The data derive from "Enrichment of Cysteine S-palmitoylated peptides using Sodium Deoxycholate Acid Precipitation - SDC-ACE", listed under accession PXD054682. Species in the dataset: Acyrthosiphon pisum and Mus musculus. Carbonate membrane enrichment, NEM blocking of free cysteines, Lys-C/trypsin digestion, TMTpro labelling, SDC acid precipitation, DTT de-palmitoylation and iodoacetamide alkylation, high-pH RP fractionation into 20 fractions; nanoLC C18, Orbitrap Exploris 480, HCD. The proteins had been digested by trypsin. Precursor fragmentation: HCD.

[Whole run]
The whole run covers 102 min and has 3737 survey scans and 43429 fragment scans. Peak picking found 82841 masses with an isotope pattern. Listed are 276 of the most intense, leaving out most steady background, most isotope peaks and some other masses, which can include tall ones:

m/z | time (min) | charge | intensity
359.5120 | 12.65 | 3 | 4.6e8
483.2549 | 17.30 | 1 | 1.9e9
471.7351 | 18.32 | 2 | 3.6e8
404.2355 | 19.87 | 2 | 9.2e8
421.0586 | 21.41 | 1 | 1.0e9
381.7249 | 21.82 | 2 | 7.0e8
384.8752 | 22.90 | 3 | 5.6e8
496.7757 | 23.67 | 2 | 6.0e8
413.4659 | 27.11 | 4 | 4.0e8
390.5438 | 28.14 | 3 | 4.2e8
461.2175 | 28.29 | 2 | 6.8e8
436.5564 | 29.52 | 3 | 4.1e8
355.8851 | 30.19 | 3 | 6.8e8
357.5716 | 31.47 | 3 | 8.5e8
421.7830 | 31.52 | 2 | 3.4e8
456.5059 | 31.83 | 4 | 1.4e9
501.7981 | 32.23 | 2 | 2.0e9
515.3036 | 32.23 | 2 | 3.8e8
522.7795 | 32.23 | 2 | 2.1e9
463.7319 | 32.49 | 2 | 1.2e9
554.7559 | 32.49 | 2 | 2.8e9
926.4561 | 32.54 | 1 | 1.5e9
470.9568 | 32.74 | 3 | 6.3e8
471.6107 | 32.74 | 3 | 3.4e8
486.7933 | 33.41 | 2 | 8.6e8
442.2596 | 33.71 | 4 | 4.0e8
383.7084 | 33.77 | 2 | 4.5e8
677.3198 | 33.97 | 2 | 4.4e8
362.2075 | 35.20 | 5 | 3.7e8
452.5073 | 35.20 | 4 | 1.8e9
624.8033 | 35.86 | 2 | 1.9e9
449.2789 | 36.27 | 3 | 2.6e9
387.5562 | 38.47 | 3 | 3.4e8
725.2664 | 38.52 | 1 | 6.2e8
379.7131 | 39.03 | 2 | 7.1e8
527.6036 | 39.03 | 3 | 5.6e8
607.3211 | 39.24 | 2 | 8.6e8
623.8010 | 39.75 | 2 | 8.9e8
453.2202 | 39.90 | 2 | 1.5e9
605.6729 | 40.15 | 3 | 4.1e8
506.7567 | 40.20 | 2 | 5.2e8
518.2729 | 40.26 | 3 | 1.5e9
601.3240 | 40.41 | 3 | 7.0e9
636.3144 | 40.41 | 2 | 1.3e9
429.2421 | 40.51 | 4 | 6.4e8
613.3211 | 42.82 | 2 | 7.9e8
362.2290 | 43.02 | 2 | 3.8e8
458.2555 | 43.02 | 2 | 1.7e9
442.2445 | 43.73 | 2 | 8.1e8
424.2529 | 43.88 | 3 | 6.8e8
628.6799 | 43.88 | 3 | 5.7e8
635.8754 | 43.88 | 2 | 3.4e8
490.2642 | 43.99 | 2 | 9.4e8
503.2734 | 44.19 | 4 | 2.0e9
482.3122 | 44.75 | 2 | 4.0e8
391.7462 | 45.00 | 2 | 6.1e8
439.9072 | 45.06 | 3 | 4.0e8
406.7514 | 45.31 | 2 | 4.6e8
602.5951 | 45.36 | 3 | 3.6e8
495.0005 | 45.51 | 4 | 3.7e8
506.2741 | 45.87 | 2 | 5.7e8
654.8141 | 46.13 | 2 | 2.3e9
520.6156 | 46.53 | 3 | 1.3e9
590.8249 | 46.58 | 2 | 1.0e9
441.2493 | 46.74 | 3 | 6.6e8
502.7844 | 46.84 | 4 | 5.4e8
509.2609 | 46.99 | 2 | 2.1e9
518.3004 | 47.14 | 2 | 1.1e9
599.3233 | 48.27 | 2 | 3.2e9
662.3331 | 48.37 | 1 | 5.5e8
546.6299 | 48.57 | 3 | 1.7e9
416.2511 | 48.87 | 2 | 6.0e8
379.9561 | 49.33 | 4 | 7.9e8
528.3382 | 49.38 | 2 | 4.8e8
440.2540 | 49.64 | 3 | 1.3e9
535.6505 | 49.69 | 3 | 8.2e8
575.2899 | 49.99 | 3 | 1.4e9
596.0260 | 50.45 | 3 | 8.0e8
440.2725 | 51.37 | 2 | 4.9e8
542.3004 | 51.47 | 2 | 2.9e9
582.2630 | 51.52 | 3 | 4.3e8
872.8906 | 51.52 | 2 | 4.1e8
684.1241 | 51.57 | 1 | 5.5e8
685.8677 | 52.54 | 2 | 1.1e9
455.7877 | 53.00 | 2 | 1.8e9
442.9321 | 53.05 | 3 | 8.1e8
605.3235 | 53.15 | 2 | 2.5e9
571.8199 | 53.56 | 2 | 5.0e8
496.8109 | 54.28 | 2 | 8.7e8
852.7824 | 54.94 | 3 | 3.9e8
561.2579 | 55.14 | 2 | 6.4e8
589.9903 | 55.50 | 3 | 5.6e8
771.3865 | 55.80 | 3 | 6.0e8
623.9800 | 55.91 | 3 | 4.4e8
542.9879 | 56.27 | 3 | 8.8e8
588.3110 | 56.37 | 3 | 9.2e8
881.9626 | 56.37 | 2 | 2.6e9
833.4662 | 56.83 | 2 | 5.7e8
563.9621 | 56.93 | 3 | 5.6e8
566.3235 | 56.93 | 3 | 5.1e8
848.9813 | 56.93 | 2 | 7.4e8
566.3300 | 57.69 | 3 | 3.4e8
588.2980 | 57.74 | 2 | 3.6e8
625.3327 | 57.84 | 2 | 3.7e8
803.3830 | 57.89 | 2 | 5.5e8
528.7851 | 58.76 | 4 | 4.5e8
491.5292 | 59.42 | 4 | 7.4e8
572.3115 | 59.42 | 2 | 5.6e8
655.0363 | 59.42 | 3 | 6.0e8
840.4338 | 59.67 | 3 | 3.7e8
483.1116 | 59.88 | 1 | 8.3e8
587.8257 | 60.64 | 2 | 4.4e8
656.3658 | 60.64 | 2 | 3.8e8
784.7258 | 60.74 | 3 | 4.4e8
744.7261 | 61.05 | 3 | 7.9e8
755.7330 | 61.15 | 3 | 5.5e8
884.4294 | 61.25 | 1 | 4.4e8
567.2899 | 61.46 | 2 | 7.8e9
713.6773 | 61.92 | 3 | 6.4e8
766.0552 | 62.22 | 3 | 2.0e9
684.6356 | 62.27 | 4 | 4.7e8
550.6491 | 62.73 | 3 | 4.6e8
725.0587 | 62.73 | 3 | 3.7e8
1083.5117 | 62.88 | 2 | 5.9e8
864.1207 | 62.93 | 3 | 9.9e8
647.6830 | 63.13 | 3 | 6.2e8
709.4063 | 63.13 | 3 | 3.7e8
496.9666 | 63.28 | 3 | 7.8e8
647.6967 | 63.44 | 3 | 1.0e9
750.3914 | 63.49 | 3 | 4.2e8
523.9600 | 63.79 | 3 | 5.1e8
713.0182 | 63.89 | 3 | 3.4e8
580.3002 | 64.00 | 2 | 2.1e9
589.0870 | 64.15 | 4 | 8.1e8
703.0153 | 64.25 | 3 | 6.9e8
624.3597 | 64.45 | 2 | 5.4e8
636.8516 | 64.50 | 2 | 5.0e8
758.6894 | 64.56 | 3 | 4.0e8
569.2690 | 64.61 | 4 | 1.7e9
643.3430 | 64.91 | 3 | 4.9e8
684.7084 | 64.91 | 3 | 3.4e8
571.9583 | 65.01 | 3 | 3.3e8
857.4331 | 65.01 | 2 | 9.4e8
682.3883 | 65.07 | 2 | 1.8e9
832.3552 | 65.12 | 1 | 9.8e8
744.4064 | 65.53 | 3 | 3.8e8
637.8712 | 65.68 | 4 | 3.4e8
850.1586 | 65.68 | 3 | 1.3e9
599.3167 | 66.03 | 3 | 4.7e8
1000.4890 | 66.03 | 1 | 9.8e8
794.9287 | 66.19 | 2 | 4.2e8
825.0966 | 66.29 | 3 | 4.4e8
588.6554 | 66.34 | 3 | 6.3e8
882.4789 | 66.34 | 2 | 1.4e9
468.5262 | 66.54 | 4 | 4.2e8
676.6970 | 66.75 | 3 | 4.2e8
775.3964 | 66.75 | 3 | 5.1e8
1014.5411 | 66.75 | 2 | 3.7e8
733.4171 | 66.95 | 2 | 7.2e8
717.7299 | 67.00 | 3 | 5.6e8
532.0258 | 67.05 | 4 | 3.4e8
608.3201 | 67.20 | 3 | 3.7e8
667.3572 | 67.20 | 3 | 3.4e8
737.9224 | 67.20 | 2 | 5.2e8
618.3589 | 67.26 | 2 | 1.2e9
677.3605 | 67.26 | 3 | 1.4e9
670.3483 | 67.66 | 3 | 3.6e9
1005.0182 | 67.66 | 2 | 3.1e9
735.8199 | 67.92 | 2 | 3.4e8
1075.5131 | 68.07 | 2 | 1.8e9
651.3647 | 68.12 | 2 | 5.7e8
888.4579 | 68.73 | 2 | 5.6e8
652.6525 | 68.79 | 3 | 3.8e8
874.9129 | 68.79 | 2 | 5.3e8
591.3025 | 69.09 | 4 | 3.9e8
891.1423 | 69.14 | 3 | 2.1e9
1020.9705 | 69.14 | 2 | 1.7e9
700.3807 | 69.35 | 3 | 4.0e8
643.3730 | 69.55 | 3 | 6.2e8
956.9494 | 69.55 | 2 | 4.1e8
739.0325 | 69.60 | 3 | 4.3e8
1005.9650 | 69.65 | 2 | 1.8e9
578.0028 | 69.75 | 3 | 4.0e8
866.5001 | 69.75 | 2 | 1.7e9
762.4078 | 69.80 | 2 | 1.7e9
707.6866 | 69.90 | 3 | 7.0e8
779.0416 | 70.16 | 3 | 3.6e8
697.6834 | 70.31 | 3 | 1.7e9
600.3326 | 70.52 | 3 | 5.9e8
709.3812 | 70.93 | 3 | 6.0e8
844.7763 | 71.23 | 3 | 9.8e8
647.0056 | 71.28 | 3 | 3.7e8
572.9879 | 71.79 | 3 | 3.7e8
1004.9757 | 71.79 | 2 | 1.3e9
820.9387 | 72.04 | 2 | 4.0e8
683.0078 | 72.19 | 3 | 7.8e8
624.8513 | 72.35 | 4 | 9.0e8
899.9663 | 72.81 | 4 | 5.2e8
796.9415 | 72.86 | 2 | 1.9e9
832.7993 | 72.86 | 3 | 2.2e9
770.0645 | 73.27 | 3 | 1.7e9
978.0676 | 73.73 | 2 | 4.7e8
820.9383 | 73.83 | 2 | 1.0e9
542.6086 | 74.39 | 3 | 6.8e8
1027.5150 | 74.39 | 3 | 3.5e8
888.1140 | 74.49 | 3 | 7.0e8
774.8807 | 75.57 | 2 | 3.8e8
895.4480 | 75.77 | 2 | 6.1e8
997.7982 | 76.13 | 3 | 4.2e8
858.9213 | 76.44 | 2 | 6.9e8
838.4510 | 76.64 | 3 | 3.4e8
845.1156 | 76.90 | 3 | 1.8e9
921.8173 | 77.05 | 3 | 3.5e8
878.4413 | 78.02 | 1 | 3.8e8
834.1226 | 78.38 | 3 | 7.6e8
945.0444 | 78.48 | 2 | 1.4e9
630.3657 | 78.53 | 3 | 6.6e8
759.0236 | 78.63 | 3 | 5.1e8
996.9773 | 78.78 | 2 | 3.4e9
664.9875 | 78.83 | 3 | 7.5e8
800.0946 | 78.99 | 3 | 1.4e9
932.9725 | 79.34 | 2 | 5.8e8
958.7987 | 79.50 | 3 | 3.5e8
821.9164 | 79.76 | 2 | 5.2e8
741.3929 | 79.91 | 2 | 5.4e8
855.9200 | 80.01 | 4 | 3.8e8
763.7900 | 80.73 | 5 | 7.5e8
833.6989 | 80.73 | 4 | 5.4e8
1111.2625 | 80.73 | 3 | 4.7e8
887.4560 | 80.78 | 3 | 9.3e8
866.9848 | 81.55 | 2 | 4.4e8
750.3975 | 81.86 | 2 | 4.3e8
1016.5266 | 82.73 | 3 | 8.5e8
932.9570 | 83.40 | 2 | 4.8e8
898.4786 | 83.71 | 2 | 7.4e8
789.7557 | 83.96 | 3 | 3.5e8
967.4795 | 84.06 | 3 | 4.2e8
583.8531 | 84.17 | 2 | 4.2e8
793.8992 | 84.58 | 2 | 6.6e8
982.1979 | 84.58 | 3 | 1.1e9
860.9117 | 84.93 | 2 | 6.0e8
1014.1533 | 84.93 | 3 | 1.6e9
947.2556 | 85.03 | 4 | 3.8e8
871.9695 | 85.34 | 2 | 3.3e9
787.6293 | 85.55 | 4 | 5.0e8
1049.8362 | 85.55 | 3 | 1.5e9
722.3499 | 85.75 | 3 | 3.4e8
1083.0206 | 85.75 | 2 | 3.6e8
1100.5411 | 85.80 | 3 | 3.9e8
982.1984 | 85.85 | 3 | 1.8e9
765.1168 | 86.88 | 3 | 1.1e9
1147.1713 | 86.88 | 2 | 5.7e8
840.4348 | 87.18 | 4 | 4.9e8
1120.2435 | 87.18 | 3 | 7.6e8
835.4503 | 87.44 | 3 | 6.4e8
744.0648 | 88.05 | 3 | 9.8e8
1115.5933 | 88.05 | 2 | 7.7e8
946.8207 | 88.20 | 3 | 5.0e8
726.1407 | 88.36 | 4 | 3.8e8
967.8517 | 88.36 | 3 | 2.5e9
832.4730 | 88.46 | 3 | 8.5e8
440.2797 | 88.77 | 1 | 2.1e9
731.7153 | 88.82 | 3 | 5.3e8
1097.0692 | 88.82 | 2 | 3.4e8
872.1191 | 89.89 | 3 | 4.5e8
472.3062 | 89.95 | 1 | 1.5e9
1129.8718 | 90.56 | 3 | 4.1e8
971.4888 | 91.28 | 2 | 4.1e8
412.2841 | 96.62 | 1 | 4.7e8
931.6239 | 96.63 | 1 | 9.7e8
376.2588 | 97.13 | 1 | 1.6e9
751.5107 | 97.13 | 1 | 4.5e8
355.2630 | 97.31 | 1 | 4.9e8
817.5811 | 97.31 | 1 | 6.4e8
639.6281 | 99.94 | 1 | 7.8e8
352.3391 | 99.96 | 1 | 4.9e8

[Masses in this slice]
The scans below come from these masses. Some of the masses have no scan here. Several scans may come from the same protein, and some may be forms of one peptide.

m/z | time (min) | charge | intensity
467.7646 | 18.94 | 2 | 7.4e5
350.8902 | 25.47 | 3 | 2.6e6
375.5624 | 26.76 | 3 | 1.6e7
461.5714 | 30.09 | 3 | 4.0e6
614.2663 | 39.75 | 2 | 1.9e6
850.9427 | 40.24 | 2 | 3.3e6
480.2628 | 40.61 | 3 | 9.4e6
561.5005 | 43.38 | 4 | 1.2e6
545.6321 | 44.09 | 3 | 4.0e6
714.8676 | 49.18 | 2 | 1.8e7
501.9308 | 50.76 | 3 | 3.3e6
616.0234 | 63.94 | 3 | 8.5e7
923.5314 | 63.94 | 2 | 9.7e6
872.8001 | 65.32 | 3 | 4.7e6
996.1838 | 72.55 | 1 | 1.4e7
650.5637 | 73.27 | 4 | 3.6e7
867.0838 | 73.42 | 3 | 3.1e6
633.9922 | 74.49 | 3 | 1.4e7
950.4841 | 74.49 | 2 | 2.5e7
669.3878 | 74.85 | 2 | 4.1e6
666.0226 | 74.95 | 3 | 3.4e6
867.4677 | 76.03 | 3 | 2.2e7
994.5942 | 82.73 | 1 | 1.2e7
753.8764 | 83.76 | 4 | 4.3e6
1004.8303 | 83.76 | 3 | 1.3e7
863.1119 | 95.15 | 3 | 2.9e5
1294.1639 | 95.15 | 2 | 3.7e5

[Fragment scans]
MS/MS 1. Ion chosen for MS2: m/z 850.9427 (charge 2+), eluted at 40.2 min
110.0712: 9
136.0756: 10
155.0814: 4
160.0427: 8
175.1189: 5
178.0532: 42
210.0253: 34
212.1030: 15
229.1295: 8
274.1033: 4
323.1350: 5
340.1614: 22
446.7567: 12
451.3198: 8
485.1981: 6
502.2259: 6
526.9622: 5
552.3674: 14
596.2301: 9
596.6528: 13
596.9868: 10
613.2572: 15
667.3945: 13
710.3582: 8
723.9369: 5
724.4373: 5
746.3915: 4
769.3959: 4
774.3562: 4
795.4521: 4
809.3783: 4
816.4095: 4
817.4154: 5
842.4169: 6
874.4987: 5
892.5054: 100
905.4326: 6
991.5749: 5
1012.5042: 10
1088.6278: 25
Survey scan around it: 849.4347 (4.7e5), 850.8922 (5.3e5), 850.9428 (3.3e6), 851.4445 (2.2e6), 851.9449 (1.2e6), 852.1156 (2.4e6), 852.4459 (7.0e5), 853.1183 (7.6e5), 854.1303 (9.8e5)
Top candidate: TGDPNQPVPQDTK[TMTpro]
Chance of being right: 0.99
Runners-up: n/a
Source protein: Neuroligin-2 (Nlgn2, Q69ZK9) (or a close relative)
Explained peaks: 892.5054 = y5 | 1088.6278 = y7 | 340.1614 = internal PNQ | 212.1030 = internal PN | 613.2572 = b6 | 552.3674 = y2 | 667.3945 = y3 | 596.2301 = b6-NH3 | 451.3198 = y1 | 485.1981 = b5 | 991.5749 = y6 | 874.4987 = y5-H2O | 795.4521 = y4 | 274.1033 = b3 | 809.3783 = b8

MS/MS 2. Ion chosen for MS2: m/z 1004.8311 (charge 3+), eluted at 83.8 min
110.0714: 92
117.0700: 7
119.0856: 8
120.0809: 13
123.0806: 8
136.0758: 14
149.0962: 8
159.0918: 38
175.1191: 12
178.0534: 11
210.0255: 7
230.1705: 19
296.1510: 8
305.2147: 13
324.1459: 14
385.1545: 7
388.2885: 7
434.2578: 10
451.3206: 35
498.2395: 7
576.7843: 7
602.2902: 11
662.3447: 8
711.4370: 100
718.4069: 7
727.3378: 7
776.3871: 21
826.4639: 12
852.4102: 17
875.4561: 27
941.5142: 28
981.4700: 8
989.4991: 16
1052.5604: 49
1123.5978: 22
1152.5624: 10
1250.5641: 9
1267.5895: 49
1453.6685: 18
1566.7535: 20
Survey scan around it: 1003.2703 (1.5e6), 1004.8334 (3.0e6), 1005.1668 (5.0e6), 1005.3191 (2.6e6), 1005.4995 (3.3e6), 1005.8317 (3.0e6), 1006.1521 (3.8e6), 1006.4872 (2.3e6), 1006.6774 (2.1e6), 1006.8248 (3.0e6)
Top candidate: [TMTpro]-ENNNVNYDWIHWAPEDPYK[TMTpro]
Chance of being right: 0.99
Runners-up: n/a
Source protein: 1,4-alpha-glucan-branching enzyme (Gbe1, Q9D6Y9)
Explained peaks: 711.4370 = y3 | 110.0714 = H immonium | 1052.5604 = y6 | 1267.5895 = b8 | 159.0918 = W immonium | 451.3206 = y1 | 875.4561 = b5 | 1123.5978 = y7 | 776.3871 = b4 | 1566.7535 = b10 | 1453.6685 = b9 | 852.4102 = b11 2+ | 989.4991 = b6 | 136.0758 = Y immonium | 324.1459 = internal HW | 305.2147 = intact tag | 826.4639 = y4 | 434.2578 = b1 | 1152.5624 = b7 | 1250.5641 = b8-NH3 | 296.1510 = internal HW-CO | 662.3447 = b3

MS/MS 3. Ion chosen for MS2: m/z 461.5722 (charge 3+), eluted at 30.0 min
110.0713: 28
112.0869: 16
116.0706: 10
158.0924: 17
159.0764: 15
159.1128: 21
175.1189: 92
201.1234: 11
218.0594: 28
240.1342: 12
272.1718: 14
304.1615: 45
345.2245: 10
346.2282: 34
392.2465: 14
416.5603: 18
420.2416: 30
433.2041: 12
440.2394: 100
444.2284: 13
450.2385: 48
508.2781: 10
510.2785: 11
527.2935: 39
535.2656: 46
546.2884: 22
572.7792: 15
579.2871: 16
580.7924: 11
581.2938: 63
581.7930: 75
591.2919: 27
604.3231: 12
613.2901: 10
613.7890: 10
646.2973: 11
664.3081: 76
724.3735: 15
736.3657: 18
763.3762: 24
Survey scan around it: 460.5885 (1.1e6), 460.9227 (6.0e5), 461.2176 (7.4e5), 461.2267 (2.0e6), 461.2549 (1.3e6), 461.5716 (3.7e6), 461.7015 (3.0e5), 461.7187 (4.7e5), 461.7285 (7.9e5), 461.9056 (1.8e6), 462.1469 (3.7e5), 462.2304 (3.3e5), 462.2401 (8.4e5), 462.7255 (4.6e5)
Top candidate: [TMTpro]-DM[Oxidation]NRLEER
Chance of being right: 0.99
Runners-up: n/a
Source protein: 1,4-alpha-glucan-branching enzyme (Gbe1, Q9D6Y9)
Explained peaks: 440.2394 = prec-CH4SO 3+ | 175.1189 = y1 | 304.1615 = y2 | 420.2416 = b1 | 546.2884 = y4 | 158.0924 = y1-NH3 | 112.0869 = R-NH3 immonium | 392.2465 = a1 | 433.2041 = y3

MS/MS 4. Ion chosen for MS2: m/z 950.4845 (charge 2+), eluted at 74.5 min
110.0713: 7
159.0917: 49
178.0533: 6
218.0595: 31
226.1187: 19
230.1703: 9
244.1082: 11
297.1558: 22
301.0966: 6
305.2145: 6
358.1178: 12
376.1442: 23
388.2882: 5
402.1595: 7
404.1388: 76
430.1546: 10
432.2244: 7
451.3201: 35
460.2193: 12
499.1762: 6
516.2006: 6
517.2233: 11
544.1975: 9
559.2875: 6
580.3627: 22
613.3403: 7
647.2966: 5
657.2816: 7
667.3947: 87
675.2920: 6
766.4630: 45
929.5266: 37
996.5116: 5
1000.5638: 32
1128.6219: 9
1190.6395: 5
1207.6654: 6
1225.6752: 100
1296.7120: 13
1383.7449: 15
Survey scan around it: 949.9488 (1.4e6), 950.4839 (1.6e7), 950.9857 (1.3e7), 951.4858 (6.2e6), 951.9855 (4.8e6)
Top candidate: C[Carbamidomethyl]GWLSAPQAYVSEK[TMTpro]
Chance of being right: 0.99
Runners-up: n/a
Source protein: 1,4-alpha-glucan-branching enzyme (Gbe1, Q9D6Y9)
Explained peaks: 1225.6752 = y8 | 667.3947 = y3 | 404.1388 = b3 | 159.0917 = W immonium | 766.4630 = y4 | 929.5266 = y5 | 451.3201 = y1 | 1000.5638 = y6 | 218.0595 = b2 | 376.1442 = a3 | 297.1558 = internal APQ | 580.3627 = y2 | 226.1187 = internal PQ | 1383.7449 = y10 | 1296.7120 = y9 | 460.2193 = internal PQAY | 517.2233 = b4 | 244.1082 = internal GW | 1128.6219 = y7 | 613.3403 = y8 2+ | 657.2816 = b6-H2O | 559.2875 = internal PQAYV | 1207.6654 = y8-H2O | 305.2145 = intact tag | 675.2920 = b6 | 647.2966 = a6

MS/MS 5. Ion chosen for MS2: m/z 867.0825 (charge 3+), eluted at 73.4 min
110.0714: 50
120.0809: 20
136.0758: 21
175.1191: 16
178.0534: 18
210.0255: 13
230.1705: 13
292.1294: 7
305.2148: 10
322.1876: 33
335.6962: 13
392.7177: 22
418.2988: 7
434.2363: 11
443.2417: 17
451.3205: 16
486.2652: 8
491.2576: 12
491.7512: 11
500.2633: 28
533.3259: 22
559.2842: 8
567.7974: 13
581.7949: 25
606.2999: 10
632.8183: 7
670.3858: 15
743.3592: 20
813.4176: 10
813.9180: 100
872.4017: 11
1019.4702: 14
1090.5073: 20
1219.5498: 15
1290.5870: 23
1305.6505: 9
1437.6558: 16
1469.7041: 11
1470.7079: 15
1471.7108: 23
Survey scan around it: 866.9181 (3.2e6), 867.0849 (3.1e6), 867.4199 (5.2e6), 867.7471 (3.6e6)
Top candidate: [TMTpro]-LDHNTNYFAEAFEHNGRPY
Chance of being right: 0.99
Runners-up: n/a
Source protein: 1,4-alpha-glucan-branching enzyme (Gbe1, Q9D6Y9)
Explained peaks: 110.0714 = H immonium | 500.2633 = b6 2+ | 581.7949 = b7 2+ | 1290.5870 = y11 | 533.3259 = b2 | 392.7177 = b4 2+ | 136.0758 = Y immonium | 120.0809 = F immonium | 743.3592 = y6 | 1090.5073 = y9 | 443.2417 = b5 2+ | 1437.6558 = y12 | 1219.5498 = y10 | 670.3858 = b3 | 1019.4702 = y8 | 335.6962 = b3 2+ | 491.2576 = b6-H2O 2+ | 872.4017 = y7 | 491.7512 = b6-NH3 2+ | 434.2363 = b5-H2O 2+ | 606.2999 = y5 | 305.2148 = intact tag | 418.2988 = b1

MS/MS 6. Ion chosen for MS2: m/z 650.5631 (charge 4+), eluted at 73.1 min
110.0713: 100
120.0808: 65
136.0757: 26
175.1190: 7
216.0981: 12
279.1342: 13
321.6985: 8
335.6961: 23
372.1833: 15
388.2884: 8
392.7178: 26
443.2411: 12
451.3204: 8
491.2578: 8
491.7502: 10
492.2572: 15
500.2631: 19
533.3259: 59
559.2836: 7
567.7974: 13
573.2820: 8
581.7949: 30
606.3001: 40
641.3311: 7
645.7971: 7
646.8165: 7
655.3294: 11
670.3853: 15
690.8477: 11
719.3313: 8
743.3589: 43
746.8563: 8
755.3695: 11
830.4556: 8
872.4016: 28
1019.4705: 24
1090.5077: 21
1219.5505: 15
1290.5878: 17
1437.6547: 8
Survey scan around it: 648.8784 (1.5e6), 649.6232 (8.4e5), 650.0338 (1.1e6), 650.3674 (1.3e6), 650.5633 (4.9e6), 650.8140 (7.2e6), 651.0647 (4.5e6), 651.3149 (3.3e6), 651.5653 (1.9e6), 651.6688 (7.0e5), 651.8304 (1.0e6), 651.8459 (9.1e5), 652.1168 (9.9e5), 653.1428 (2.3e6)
Same neutral mass as scan 5, in a different charge state and at about the same time. The peaks in common include scan 5's y5, y6, y7, y8, y9, y10, y11 and y12.
Top candidate: [TMTpro]-LDHNTNYFAEAFEHNGRPY
Chance of being right: 0.99
Runners-up: n/a
Source protein: 1,4-alpha-glucan-branching enzyme (Gbe1, Q9D6Y9)
Explained peaks: 110.0713 = H immonium | 120.0808 = F immonium | 533.3259 = b2 | 743.3589 = y6 | 606.3001 = y5 | 581.7949 = b7 2+ | 872.4016 = y7 | 392.7178 = b4 2+ | 136.0757 = Y immonium | 1019.4705 = y8 | 335.6961 = b3 2+ | 1090.5077 = y9 | 500.2631 = b6 2+ | 1290.5878 = y11 | 670.3853 = b3 | 372.1833 = y6 2+ | 492.2572 = y4 | 1219.5505 = y10 | 279.1342 = y2 | 216.0981 = internal NT | 443.2411 = b5 2+ | 690.8477 = b9 2+ | 655.3294 = b8 2+ | 755.3695 = b10 2+ | 491.7502 = b6-NH3 2+ | 491.2578 = b6-H2O 2+ | 573.2820 = b7-NH3 2+ | 746.8563 = b10-NH3 2+ | 1437.6547 = y12 | 719.3313 = y12 2+ | 645.7971 = y11 2+ | 646.8165 = b8-NH3 2+

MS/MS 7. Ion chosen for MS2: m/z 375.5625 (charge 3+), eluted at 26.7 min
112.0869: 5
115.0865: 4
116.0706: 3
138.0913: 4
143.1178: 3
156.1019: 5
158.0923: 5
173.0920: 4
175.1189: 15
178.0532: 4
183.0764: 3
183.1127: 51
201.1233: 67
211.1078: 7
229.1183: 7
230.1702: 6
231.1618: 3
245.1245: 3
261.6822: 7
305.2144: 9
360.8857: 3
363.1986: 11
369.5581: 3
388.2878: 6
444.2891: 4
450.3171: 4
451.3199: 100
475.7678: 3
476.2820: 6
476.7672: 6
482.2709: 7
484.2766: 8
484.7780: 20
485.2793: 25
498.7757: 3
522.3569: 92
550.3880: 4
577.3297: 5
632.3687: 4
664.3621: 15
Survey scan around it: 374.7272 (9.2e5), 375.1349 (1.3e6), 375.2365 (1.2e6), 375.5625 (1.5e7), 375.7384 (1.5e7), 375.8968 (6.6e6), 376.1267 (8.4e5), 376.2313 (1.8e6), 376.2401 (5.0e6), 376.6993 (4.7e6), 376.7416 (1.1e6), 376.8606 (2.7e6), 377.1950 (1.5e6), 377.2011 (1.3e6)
Top candidate: [TMTpro]-RSTITSR
Chance of being right: 0.85
Runners-up: none of these (0.15)
Source protein: Histone H2B type 1-C/E/G (H2bc4, Q6ZWY9) (or a close relative)
Explained peaks: 664.3621 = y6 | 175.1189 = y1 | 363.1986 = y3 | 305.2144 = intact tag | 476.2820 = y4 | 158.0923 = y1-NH3 | 112.0869 = R-NH3 immonium | 577.3297 = y5 | 632.3687 = b3-NH3 | 369.5581 = prec-H2O 3+ | 231.1618 = b1 2+ | 245.1245 = y2-NH3

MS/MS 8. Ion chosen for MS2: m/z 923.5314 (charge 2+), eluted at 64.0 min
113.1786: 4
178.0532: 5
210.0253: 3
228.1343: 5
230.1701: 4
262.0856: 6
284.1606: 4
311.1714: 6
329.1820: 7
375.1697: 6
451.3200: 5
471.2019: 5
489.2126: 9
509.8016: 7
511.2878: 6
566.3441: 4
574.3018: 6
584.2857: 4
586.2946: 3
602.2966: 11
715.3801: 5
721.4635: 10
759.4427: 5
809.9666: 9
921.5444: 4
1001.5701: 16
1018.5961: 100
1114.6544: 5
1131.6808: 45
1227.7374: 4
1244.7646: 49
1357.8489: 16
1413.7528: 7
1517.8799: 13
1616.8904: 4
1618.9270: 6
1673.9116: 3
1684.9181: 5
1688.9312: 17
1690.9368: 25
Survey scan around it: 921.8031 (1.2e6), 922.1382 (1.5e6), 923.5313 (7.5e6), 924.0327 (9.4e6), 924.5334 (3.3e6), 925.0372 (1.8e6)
Top candidate: AGVTC[Carbamidomethyl]IILPAENRK[TMTpro]
Chance of being right: 0.99
Runners-up: n/a
Source protein: Lon protease homolog, mitochondrial (Lonp1, Q8CGK3)
Explained peaks: 1018.5961 = y6 | 1244.7646 = y8 | 1131.6808 = y7 | 1357.8489 = y9 | 1001.5701 = y6-NH3 | 1517.8799 = y10 | 602.2966 = b6 | 721.4635 = y3 | 809.9666 = y11 2+ | 489.2126 = b5 | 329.1820 = b4 | 262.0856 = internal TC[Carbamidomethyl] | 574.3018 = a6 | 375.1697 = internal TC[Carbamidomethyl]I | 1618.9270 = y11 | 311.1714 = b4-H2O | 1114.6544 = y7-NH3 | 471.2019 = b5-H2O | 228.1343 = b3 | 759.4427 = y10 2+ | 451.3200 = y1 | 715.3801 = b7 | 566.3441 = y7 2+ | 584.2857 = b6-H2O | 921.5444 = y5 | 1227.7374 = y8-NH3

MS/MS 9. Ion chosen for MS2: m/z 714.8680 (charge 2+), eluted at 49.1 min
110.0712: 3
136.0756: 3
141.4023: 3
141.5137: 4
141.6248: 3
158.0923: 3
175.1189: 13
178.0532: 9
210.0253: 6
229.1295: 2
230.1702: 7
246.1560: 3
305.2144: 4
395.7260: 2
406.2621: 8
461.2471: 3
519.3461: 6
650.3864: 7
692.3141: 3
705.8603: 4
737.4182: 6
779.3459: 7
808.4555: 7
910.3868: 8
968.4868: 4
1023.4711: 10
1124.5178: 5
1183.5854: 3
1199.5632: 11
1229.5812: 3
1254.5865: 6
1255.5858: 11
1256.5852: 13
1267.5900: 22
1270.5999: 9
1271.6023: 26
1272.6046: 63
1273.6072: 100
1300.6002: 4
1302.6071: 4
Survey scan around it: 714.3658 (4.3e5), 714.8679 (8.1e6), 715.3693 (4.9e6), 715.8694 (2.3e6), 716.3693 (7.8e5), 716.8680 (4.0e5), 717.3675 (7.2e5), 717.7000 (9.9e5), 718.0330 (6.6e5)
Top candidate: [TMTpro]-TLMSAC[Carbamidomethyl]SQAR
Chance of being right: 0.99
Runners-up: n/a
Source protein: Protein DOP1A (Dop1a, Q8BL99)
Explained peaks: 175.1189 = y1 | 1023.4711 = y9 | 910.3868 = y8 | 406.2621 = b1 | 808.4555 = b5 | 650.3864 = b3 | 779.3459 = y7 | 737.4182 = b4 | 519.3461 = b2 | 968.4868 = b6 | 305.2144 = intact tag | 705.8603 = prec-H2O 2+ | 692.3141 = y6 | 246.1560 = y2 | 1183.5854 = b8 | 461.2471 = y4 | 158.0923 = y1-NH3 | 229.1295 = y2-NH3

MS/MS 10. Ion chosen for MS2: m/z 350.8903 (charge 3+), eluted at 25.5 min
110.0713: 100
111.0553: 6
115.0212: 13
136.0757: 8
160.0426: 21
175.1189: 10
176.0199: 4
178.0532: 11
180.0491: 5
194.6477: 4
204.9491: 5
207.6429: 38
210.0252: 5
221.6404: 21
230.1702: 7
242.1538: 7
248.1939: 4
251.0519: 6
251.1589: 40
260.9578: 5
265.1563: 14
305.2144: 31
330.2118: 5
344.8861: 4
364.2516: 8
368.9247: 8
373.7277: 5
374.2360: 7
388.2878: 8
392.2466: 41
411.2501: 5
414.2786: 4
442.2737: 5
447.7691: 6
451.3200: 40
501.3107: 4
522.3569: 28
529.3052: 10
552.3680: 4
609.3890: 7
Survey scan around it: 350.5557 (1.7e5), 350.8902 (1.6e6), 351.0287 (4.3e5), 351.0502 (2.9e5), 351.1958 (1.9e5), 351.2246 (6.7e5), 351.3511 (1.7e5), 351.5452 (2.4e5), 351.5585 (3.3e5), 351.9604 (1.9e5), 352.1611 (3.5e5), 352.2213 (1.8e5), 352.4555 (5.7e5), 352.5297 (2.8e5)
Top candidate: TRAISAK[TMTpro]
Chance of being right: 0.80
Runners-up: none of these (0.20)
Source protein: ATP-dependent RNA helicase A (Dhx9, O70133), if the peptide is right
Explained peaks: 451.3200 = y1 | 305.2144 = intact tag | 522.3569 = y2 | 221.6404 = b4 2+ | 265.1563 = b5 2+ | 529.3052 = b5 | 609.3890 = y3 | 442.2737 = b4 | 344.8861 = prec-H2O 3+ | 414.2786 = a4 | 501.3107 = a5

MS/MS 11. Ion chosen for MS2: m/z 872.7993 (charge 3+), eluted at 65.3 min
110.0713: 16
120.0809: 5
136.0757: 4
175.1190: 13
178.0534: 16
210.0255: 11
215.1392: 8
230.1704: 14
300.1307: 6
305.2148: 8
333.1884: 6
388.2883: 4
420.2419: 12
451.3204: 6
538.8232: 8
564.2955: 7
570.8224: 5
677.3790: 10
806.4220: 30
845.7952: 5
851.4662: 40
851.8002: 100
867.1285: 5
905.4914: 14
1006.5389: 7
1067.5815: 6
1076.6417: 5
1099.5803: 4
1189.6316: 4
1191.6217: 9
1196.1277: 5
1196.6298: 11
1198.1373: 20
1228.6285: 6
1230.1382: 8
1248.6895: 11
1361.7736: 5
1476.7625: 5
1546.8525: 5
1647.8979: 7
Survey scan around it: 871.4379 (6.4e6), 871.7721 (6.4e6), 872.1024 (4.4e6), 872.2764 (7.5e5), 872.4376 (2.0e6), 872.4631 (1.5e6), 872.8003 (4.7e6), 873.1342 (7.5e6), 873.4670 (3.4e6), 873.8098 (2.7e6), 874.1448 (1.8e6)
Top candidate: [TMTpro]-DGSLEVTGQLGDVM[Oxidation]K[TMTpro]ESAR
Chance of being right: 0.99
Runners-up: n/a
Source protein: Lon protease homolog, mitochondrial (Lonp1, Q8CGK3)
Explained peaks: 851.8002 = prec-CH4SO 3+ M+1 | 851.4662 = prec-CH4SO 3+ | 806.4220 = b5 | 905.4914 = b6 | 175.1190 = y1 | 420.2419 = b1 | 1248.6895 = y9-CH4SO | 677.3790 = b4 | 1191.6217 = b9 | 538.8232 = y7-CH4SO 2+ | 305.2148 = intact tag | 564.2955 = b3 | 1647.8979 = y13-CH4SO | 1006.5389 = b7 | 333.1884 = y3 | 1546.8525 = y12-CH4SO | 1476.7625 = b12 | 1361.7736 = y10-CH4SO | 570.8224 = y7 2+ | 867.1285 = prec-NH3 3+ | 1076.6417 = y7-CH4SO

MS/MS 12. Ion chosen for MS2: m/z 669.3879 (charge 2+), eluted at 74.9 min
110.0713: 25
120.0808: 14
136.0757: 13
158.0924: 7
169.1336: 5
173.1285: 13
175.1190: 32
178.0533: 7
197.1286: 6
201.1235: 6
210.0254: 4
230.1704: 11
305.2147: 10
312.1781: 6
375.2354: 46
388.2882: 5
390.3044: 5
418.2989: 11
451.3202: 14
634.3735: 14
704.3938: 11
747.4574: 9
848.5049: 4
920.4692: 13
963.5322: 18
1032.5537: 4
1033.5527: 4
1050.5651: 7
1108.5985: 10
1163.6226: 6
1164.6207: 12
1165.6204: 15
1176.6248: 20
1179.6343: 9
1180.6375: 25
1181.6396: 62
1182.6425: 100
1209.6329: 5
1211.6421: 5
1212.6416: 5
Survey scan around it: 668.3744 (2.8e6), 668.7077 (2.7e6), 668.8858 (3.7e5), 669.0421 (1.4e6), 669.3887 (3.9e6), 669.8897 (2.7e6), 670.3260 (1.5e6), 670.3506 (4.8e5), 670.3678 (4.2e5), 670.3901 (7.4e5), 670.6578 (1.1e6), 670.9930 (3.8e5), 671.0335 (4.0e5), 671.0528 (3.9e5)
Top candidate: [TMTpro]-LSELTDSLR
Chance of being right: 0.90
Runners-up: n/a
Source protein: Protein DOP1A (Dop1a, Q8BL99)
Explained peaks: 375.2354 = y3 | 175.1190 = y1 | 963.5322 = b6 | 634.3735 = b3 | 920.4692 = y8 | 704.3938 = y6 | 418.2989 = b1 | 305.2147 = intact tag | 747.4574 = b4 | 1050.5651 = b7 | 158.0924 = y1-NH3 | 390.3044 = a1 | 1033.5527 = b7-H2O M+1 | 1032.5537 = b7-H2O | 848.5049 = b5

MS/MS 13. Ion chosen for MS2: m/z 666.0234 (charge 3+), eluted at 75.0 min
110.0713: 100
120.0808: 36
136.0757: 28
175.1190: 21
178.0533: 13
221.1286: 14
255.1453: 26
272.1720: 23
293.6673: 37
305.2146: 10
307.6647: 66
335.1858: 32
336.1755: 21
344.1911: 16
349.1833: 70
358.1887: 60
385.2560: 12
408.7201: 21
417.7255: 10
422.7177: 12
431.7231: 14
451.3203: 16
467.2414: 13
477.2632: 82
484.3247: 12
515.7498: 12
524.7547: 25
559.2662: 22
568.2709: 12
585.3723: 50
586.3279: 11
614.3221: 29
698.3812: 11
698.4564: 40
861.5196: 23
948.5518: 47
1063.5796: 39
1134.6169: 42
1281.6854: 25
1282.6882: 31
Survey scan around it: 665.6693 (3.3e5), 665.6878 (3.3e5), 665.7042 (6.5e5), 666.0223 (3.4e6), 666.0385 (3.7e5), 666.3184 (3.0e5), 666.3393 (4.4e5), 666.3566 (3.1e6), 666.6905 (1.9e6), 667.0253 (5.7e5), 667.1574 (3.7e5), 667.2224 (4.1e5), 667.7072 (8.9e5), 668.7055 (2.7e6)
Top candidate: [TMTpro]-GDHTFADSYITVLPR
Chance of being right: 0.99
Runners-up: n/a
Source protein: Membrane-associated phosphatidylinositol transfer protein 2 (Pitpnm2, Q6ZPQ6)
Explained peaks: 110.0713 = H immonium | 477.2632 = b2 | 349.1833 = b4-H2O 2+ | 307.6647 = b3 2+ | 358.1887 = b4 2+ | 585.3723 = y5 | 948.5518 = y8 | 1134.6169 = y10 | 698.4564 = y6 | 1063.5796 = y9 | 120.0808 = F immonium | 1282.6882 = y11 M+1 | 614.3221 = b3 | 136.0757 = Y immonium | 255.1453 = y2-NH3 | 1281.6854 = y11 | 524.7547 = b7 2+ | 272.1720 = y2 | 861.5196 = y7 | 559.2662 = b8-H2O 2+ | 175.1190 = y1 | 431.7231 = b5 2+ | 467.2414 = b6 2+ | 568.2709 = b8 2+ | 515.7498 = b7-H2O 2+ | 422.7177 = b5-H2O 2+ | 385.2560 = y3 | 484.3247 = y4 | 586.3279 = a3 | 305.2146 = intact tag

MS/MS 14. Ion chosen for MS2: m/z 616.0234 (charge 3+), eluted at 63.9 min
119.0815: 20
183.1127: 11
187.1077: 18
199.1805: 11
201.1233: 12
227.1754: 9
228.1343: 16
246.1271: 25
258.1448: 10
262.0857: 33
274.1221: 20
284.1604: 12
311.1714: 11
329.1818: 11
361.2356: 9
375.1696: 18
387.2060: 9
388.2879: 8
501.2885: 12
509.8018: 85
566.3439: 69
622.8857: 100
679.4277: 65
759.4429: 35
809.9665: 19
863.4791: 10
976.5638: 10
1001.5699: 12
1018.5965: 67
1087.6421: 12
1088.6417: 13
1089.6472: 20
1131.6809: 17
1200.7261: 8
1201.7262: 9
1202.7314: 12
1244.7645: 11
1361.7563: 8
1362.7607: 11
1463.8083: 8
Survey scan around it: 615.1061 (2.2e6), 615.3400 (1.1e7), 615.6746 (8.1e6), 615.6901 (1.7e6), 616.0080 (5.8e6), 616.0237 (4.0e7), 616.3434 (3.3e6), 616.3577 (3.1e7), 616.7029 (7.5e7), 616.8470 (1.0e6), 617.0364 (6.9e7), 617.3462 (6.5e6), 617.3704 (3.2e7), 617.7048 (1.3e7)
Same neutral mass as scan 8, at another charge and at about the same time. Shared peaks include that scan's b3, b4, y6, y7, y7 2+, y8, y10 2+ and y11 2+.
Top candidate: AGVTC[Carbamidomethyl]IILPAENRK[TMTpro]
Chance of being right: 0.99
Runners-up: n/a
Source protein: Lon protease homolog, mitochondrial (Lonp1, Q8CGK3)
Explained peaks: 622.8857 = y8 2+ | 509.8018 = y6 2+ | 566.3439 = y7 2+ | 1018.5965 = y6 | 679.4277 = y9 2+ | 759.4429 = y10 2+ | 262.0857 = internal TC[Carbamidomethyl] | 246.1271 = internal C[Carbamidomethyl]I-CO | 274.1221 = internal C[Carbamidomethyl]I | 809.9665 = y11 2+ | 375.1696 = internal TC[Carbamidomethyl]I | 1131.6809 = y7 | 228.1343 = b3 | 1001.5699 = y6-NH3 | 201.1233 = internal VT | 501.2885 = y6-NH3 2+ | 311.1714 = b4-H2O | 329.1818 = b4 | 199.1805 = internal II-CO | 1244.7645 = y8 | 183.1127 = internal VT-H2O | 258.1448 = internal GVT | 387.2060 = internal C[Carbamidomethyl]II | 361.2356 = y3 2+ | 227.1754 = internal II

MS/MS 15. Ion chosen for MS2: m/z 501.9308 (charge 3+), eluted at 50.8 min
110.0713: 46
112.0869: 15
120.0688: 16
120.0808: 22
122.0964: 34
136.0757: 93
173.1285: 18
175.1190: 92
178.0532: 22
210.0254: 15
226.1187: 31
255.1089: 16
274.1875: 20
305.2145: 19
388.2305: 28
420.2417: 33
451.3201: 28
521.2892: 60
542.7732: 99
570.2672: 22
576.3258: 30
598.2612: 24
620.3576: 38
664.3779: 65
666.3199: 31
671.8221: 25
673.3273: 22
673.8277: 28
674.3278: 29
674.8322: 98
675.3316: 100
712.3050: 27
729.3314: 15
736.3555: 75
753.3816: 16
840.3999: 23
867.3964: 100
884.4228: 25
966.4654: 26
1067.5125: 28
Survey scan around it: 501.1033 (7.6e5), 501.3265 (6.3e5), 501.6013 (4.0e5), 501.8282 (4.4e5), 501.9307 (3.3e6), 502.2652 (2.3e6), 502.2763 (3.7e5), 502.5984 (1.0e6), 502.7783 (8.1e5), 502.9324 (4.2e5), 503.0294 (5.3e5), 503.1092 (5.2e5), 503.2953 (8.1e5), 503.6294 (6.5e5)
Top candidate: [TMTpro]-DTVMC[Carbamidomethyl]YRVR
Chance of being right: 0.99
Runners-up: n/a
Source protein: Myogenesis-regulating glycosidase (Myorg, Q69ZQ1)
Explained peaks: 867.3964 = y6-NH3 | 542.7732 = y8 2+ | 136.0757 = Y immonium | 175.1190 = y1 | 736.3555 = y5-NH3 | 521.2892 = b2 | 620.3576 = b3 | 420.2417 = b1 | 576.3258 = y4-NH3 | 1067.5125 = y8-NH3 | 966.4654 = y7-NH3 | 884.4228 = y6 | 274.1875 = y2 | 305.2145 = intact tag | 753.3816 = y5 | 112.0869 = R-NH3 immonium

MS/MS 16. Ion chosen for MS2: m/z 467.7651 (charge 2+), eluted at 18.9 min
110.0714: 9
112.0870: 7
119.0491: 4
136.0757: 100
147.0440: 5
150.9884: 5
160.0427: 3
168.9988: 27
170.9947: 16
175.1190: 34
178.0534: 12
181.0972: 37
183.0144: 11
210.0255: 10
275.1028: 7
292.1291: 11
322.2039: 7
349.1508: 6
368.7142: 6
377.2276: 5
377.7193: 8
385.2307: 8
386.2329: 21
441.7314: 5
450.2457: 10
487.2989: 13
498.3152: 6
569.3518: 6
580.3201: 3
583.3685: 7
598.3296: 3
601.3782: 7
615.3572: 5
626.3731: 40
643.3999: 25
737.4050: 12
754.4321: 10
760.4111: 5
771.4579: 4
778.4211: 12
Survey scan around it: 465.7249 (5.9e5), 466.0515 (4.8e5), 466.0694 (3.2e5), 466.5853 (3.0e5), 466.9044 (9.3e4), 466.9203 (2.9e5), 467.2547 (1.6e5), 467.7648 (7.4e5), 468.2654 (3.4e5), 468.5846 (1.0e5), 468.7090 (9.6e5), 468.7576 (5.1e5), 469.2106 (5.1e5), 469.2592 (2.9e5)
Top candidate: YQGAIARR
Chance of being right: 0.95
Runners-up: n/a
Source protein: Acetyl-coenzyme A thioesterase (Acot12, Q9DBK0)
Explained peaks: 136.0757 = Y immonium | 626.3731 = y6-NH3 | 175.1190 = y1 | 643.3999 = y6 | 386.2329 = y7 2+ | 292.1291 = b2 | 754.4321 = y7-NH3 | 377.7193 = y7-NH3 2+ | 385.2307 = y3-NH3 | 112.0870 = R-NH3 immonium | 322.2039 = y6 2+ | 275.1028 = b2-NH3 | 498.3152 = y4-NH3 | 569.3518 = y5-NH3 | 349.1508 = b3 | 760.4111 = b7 | 771.4579 = y7

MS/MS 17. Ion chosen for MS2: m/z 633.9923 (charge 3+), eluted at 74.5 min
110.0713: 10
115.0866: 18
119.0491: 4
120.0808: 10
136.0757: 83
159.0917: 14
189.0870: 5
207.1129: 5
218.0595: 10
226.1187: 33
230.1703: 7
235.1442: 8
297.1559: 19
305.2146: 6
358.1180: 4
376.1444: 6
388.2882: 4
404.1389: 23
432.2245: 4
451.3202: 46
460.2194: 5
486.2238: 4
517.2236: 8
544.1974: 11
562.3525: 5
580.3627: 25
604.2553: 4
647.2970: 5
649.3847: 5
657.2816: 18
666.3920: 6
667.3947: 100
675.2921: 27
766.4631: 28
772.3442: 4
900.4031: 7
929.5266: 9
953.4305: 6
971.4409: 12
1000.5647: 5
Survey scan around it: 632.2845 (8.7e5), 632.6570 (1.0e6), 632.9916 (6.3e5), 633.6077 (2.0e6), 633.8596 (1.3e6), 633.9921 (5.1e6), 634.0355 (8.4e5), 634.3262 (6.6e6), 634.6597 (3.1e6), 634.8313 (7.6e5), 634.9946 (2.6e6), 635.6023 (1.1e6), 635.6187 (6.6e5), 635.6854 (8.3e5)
Same neutral mass as scan 4, at another charge and at about the same time. The peaks in common include that scan's b4, b6, y1, y2, y3, y4, y5 and y6.
Top candidate: C[Carbamidomethyl]GWLSAPQAYVSEK[TMTpro]
Chance of being right: 0.99
Runners-up: n/a
Source protein: 1,4-alpha-glucan-branching enzyme (Gbe1, Q9D6Y9)
Explained peaks: 667.3947 = y3 | 136.0757 = Y immonium | 451.3202 = y1 | 226.1187 = internal PQ | 766.4631 = y4 | 675.2921 = b6 | 580.3627 = y2 | 404.1389 = b3 | 297.1559 = internal APQ | 657.2816 = b6-H2O | 159.0917 = W immonium | 971.4409 = b9 | 218.0595 = b2 | 929.5266 = y5 | 517.2236 = b4 | 900.4031 = b8 | 953.4305 = b9-H2O | 305.2146 = intact tag | 376.1444 = a3 | 1000.5647 = y6 | 647.2970 = a6 | 562.3525 = y2-H2O | 649.3847 = y3-H2O | 460.2194 = internal PQAY | 772.3442 = b7 | 604.2553 = b5

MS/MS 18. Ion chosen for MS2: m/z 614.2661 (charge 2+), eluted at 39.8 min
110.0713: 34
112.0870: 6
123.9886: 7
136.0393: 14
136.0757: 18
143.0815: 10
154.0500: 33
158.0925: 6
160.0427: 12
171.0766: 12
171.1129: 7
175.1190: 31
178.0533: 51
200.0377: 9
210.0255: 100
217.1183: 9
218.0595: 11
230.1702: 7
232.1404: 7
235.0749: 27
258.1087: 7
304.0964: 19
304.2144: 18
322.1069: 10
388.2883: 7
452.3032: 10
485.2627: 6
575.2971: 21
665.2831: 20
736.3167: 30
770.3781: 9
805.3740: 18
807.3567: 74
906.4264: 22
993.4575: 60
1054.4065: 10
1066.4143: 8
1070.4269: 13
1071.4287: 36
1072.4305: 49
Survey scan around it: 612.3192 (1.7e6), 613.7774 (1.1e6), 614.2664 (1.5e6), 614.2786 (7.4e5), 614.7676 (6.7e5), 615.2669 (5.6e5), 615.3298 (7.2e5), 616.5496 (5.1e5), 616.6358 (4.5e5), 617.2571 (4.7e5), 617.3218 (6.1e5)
Top candidate: SM[Oxidation]SVAASC[Carbamidomethyl]WGR
Chance of being right: 0.99
Runners-up: n/a
Source protein: Membrane-associated phosphatidylinositol transfer protein 2 (Pitpnm2, Q6ZPQ6)
Explained peaks: 807.3567 = y7 | 993.4575 = y9 | 175.1190 = y1 | 736.3167 = y6 | 235.0749 = b2 | 906.4264 = y8 | 665.2831 = y5 | 304.0964 = b3-H2O | 171.0766 = b2-CH4SO | 322.1069 = b3 | 232.1404 = y2 | 258.1087 = b3-CH4SO | 158.0925 = y1-NH3 | 112.0870 = R-NH3 immonium

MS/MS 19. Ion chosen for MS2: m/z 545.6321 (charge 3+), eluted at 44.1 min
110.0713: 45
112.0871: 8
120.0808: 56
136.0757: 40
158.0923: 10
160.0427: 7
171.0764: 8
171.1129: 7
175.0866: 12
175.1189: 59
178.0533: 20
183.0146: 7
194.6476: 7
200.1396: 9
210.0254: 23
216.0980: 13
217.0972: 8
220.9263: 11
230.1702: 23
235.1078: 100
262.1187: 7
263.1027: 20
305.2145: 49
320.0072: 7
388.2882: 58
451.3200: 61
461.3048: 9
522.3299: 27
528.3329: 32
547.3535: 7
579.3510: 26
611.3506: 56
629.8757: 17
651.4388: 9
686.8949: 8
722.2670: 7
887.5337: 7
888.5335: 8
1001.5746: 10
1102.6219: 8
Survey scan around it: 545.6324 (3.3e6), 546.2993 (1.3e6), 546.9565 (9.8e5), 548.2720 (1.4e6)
Top candidate: DFNTNK[TMTpro]C[Carbamidomethyl]K[TMTpro]
Chance of being right: 0.99
Runners-up: n/a
Source protein: ELAV-like protein 1 (Elavl1, P70372) (or a close relative)
Explained peaks: 235.1078 = a2 | 451.3200 = y1 | 611.3506 = y2 | 120.0808 = F immonium | 305.2145 = intact tag | 522.3299 = y3 2+ | 579.3510 = y4 2+ | 263.1027 = b2 | 629.8757 = y5 2+ | 216.0980 = internal NT | 686.8949 = y6 2+ | 547.3535 = internal NK[TMTpro] | 262.1187 = internal FN

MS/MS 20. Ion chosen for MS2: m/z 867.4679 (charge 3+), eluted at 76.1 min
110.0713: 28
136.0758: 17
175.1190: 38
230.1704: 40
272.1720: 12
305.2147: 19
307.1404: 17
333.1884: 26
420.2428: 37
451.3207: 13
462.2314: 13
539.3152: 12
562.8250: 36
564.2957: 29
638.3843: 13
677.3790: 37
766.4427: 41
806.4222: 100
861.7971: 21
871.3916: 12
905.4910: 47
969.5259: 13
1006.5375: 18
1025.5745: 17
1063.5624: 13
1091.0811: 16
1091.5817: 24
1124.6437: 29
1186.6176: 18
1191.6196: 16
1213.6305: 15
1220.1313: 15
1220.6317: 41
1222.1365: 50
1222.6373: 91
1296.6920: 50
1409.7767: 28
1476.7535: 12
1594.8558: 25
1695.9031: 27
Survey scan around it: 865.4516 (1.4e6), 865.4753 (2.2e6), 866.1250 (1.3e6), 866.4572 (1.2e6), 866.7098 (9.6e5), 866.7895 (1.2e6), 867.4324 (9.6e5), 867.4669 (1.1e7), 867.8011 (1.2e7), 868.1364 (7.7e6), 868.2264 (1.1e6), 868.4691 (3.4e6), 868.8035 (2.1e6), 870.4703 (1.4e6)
Compared with scan 11, the neutral mass is about 15.99 Da lighter. Shared peaks include that scan's b4, b5, b6, b7, b9, b12, y1 and y3. Shifted by that mass, divided by the ion's charge: that scan's y7 2+ to 562.8250.
Top candidate: [TMTpro]-DGSLEVTGQLGDVMK[TMTpro]ESAR
Chance of being right: 0.99
Runners-up: n/a
Source protein: Lon protease homolog, mitochondrial (Lonp1, Q8CGK3)
Explained peaks: 806.4222 = b5 | 1222.6373 = y8-NH3 | 1296.6920 = y9 | 905.4910 = b6 | 175.1190 = y1 | 677.3790 = b4 | 420.2428 = b1 | 562.8250 = y7 2+ | 1124.6437 = y7 | 564.2957 = b3 | 1409.7767 = y10 | 1695.9031 = y13 | 333.1884 = y3 | 1594.8558 = y12 | 1091.5817 = y18 2+ M+1 | 861.7971 = prec-NH3 3+ | 305.2147 = intact tag | 1006.5375 = b7 | 1025.5745 = y6 | 1191.6196 = b9 | 1091.0811 = y18 2+ | 1213.6305 = b18 2+ | 462.2314 = y4 | 1063.5624 = b8 | 1476.7535 = b12

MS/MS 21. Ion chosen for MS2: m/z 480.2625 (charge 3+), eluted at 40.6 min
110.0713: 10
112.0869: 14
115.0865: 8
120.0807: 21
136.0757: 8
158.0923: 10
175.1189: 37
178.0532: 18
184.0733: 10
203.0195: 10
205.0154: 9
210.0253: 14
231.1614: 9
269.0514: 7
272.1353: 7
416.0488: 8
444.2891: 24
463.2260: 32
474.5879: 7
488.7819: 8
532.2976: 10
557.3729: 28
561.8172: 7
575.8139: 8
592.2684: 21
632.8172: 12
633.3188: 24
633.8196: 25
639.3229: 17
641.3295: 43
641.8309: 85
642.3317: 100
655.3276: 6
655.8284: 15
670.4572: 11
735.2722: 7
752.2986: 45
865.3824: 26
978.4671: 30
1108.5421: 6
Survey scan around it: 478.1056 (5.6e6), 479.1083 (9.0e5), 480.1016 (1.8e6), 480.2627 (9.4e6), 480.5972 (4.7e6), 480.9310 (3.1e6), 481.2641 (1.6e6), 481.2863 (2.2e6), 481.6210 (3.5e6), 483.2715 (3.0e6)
Top candidate: [TMTpro]-RLLC[Carbamidomethyl]ESSNR
Chance of being right: 0.99
Runners-up: n/a
Source protein: Alsin (Als2, Q920R0)
Explained peaks: 752.2986 = y6 | 175.1189 = y1 | 463.2260 = y4 | 978.4671 = y8 | 557.3729 = b2-NH3 | 865.3824 = y7 | 592.2684 = y5 | 112.0869 = R-NH3 immonium | 670.4572 = b3-NH3 | 532.2976 = b6 2+ | 158.0923 = y1-NH3 | 231.1614 = b1 2+ | 575.8139 = b7 2+ | 488.7819 = b5 2+ | 272.1353 = y2-NH3 | 735.2722 = y6-NH3 | 474.5879 = prec-NH3 3+

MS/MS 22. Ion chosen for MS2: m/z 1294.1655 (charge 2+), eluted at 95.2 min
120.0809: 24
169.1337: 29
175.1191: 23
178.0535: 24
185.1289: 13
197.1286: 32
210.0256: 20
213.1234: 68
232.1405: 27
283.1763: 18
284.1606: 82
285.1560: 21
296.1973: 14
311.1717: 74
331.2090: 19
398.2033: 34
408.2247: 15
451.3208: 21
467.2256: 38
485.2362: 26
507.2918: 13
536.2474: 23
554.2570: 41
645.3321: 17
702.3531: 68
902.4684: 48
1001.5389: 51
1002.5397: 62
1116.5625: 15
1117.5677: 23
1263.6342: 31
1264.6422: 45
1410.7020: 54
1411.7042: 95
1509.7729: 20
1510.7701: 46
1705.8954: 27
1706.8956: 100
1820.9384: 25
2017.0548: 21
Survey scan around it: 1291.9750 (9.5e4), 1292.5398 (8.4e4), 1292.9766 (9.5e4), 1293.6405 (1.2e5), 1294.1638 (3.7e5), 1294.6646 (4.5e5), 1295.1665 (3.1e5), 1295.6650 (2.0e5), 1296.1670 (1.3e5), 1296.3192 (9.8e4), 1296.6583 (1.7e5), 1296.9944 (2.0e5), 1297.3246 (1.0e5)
Top candidate: [Acetyl]-AVANSSPVNPVVFFDVSIGGQEVGR
Chance of being right: 0.99
Runners-up: n/a
Source protein: Peptidyl-prolyl cis-trans isomerase H (Ppih, Q9D868)
Explained peaks: 284.1606 = b3 | 311.1717 = internal PVN | 213.1234 = b2 | 702.3531 = y7 | 1002.5397 = y10 M+1 | 1410.7020 = y13 | 1001.5389 = y10 | 902.4684 = y9 | 1264.6422 = y12 M+1 | 554.2570 = b6-H2O | 467.2256 = b5-H2O | 398.2033 = b4 | 197.1286 = internal PV | 1263.6342 = y12 | 169.1337 = internal PV-CO | 1705.8954 = y16 | 232.1405 = y2 | 485.2362 = b5 | 120.0809 = F immonium | 175.1191 = y1 | 285.1560 = internal VAN | 1509.7729 = y14 | 331.2090 = y3 | 645.3321 = y6 | 408.2247 = internal PVNP | 1116.5625 = y11 | 296.1973 = internal PVV | 185.1289 = a2 | 507.2918 = internal PVNPV

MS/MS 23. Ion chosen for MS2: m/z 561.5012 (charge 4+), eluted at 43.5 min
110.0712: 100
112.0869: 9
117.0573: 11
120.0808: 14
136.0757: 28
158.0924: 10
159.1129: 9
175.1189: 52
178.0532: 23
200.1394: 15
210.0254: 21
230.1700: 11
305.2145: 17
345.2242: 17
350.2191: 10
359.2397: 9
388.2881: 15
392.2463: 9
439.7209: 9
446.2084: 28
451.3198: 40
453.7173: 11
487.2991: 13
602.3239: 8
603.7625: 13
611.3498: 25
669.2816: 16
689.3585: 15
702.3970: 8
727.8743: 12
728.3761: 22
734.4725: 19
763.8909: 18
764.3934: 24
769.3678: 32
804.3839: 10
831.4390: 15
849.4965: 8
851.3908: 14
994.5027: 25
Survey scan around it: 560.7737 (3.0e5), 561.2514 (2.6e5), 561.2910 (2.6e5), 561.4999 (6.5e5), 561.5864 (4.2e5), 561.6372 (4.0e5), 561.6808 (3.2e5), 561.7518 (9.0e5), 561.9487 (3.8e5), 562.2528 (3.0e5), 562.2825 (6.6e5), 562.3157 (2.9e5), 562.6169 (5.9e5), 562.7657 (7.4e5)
Top candidate: [TMTpro]-GYEDHMAEDC[Carbamidomethyl]RDDIGR
Chance of being right: 0.90
Runners-up: n/a
Source protein: ELAV-like protein 1 (Elavl1, P70372)
Explained peaks: 110.0712 = H immonium | 175.1189 = y1 | 769.3678 = b4 | 446.2084 = y7 2+ | 136.0757 = Y immonium | 345.2242 = y3 | 305.2145 = intact tag | 669.2816 = y11 2+ | 603.7625 = y10 2+ | 453.7173 = b5 2+ | 158.0924 = y1-NH3 | 112.0869 = R-NH3 immonium

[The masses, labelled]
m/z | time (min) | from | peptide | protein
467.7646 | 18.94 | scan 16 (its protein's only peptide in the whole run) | YQGAIARR | Acot12 (rests on one peptide)
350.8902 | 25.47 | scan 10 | TRAISAK[TMTpro] (uncertain) | Dhx9, if the peptide is right
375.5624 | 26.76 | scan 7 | [TMTpro]-RSTITSR | H2bc4 (or a close relative)
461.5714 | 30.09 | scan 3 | [TMTpro]-DM[Oxidation]NRLEER | Gbe1
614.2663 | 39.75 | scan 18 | SM[Oxidation]SVAASC[Carbamidomethyl]WGR | Pitpnm2
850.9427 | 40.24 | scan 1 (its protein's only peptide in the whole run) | TGDPNQPVPQDTK[TMTpro] | Nlgn2 (or a close relative) (rests on one peptide)
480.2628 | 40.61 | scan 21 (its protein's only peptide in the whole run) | [TMTpro]-RLLC[Carbamidomethyl]ESSNR | Als2 (rests on one peptide)
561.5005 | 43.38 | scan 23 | [TMTpro]-GYEDHMAEDC[Carbamidomethyl]RDDIGR | Elavl1
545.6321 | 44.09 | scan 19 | DFNTNK[TMTpro]C[Carbamidomethyl]K[TMTpro] | Elavl1 (or a close relative)
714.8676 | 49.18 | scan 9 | [TMTpro]-TLMSAC[Carbamidomethyl]SQAR | Dop1a
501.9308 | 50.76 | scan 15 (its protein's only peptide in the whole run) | [TMTpro]-DTVMC[Carbamidomethyl]YRVR | Myorg (rests on one peptide)
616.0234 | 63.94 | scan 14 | AGVTC[Carbamidomethyl]IILPAENRK[TMTpro] | Lonp1
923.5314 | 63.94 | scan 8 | AGVTC[Carbamidomethyl]IILPAENRK[TMTpro] | Lonp1
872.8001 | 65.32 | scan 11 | [TMTpro]-DGSLEVTGQLGDVM[Oxidation]K[TMTpro]ESAR | Lonp1
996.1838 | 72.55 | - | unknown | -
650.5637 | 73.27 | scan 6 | [TMTpro]-LDHNTNYFAEAFEHNGRPY | Gbe1
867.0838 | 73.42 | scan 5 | [TMTpro]-LDHNTNYFAEAFEHNGRPY | Gbe1
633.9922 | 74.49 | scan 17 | C[Carbamidomethyl]GWLSAPQAYVSEK[TMTpro] | Gbe1
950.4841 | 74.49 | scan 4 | C[Carbamidomethyl]GWLSAPQAYVSEK[TMTpro] | Gbe1
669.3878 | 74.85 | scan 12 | [TMTpro]-LSELTDSLR | Dop1a
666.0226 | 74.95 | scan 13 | [TMTpro]-GDHTFADSYITVLPR | Pitpnm2
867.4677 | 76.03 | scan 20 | [TMTpro]-DGSLEVTGQLGDVMK[TMTpro]ESAR | Lonp1
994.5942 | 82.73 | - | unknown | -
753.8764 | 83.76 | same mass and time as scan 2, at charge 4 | [TMTpro]-ENNNVNYDWIHWAPEDPYK[TMTpro] | Gbe1
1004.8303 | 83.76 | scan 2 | [TMTpro]-ENNNVNYDWIHWAPEDPYK[TMTpro] | Gbe1
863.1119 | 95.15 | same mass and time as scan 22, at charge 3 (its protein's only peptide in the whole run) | [Acetyl]-AVANSSPVNPVVFFDVSIGGQEVGR | Ppih (rests on one peptide)
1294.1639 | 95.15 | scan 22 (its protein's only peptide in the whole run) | [Acetyl]-AVANSSPVNPVVFFDVSIGGQEVGR | Ppih (rests on one peptide)

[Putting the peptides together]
- Scans 2, 3, 4, 5, 6 and 17: 4 peptides of 1,4-alpha-glucan-branching enzyme (Gbe1, Q9D6Y9). These scans cover residues 167-185, 586-607 and 663-681 of its 702 residues.
- Scans 8, 11, 14 and 20: 2 peptides of Lon protease homolog, mitochondrial (Lonp1, Q8CGK3). These scans cover residues 786-804 and 894-907 of its 949 residues.
- Scans 9 and 12: 2 peptides of Protein DOP1A (Dop1a, Q8BL99). These scans cover residues 523-531 and 790-799 of its 2399 residues.
- Scans 13 and 18: 2 peptides of Membrane-associated phosphatidylinositol transfer protein 2 (Pitpnm2, Q6ZPQ6). These scans cover residues 1075-1089 and 1310-1320 of its 1335 residues.
- Scans 19 and 23: 2 peptides of ELAV-like protein 1 (Elavl1, P70372). These scans cover residues 4-19 and 278-285 of its 326 residues. 1 of the peptides could also come from a close relative.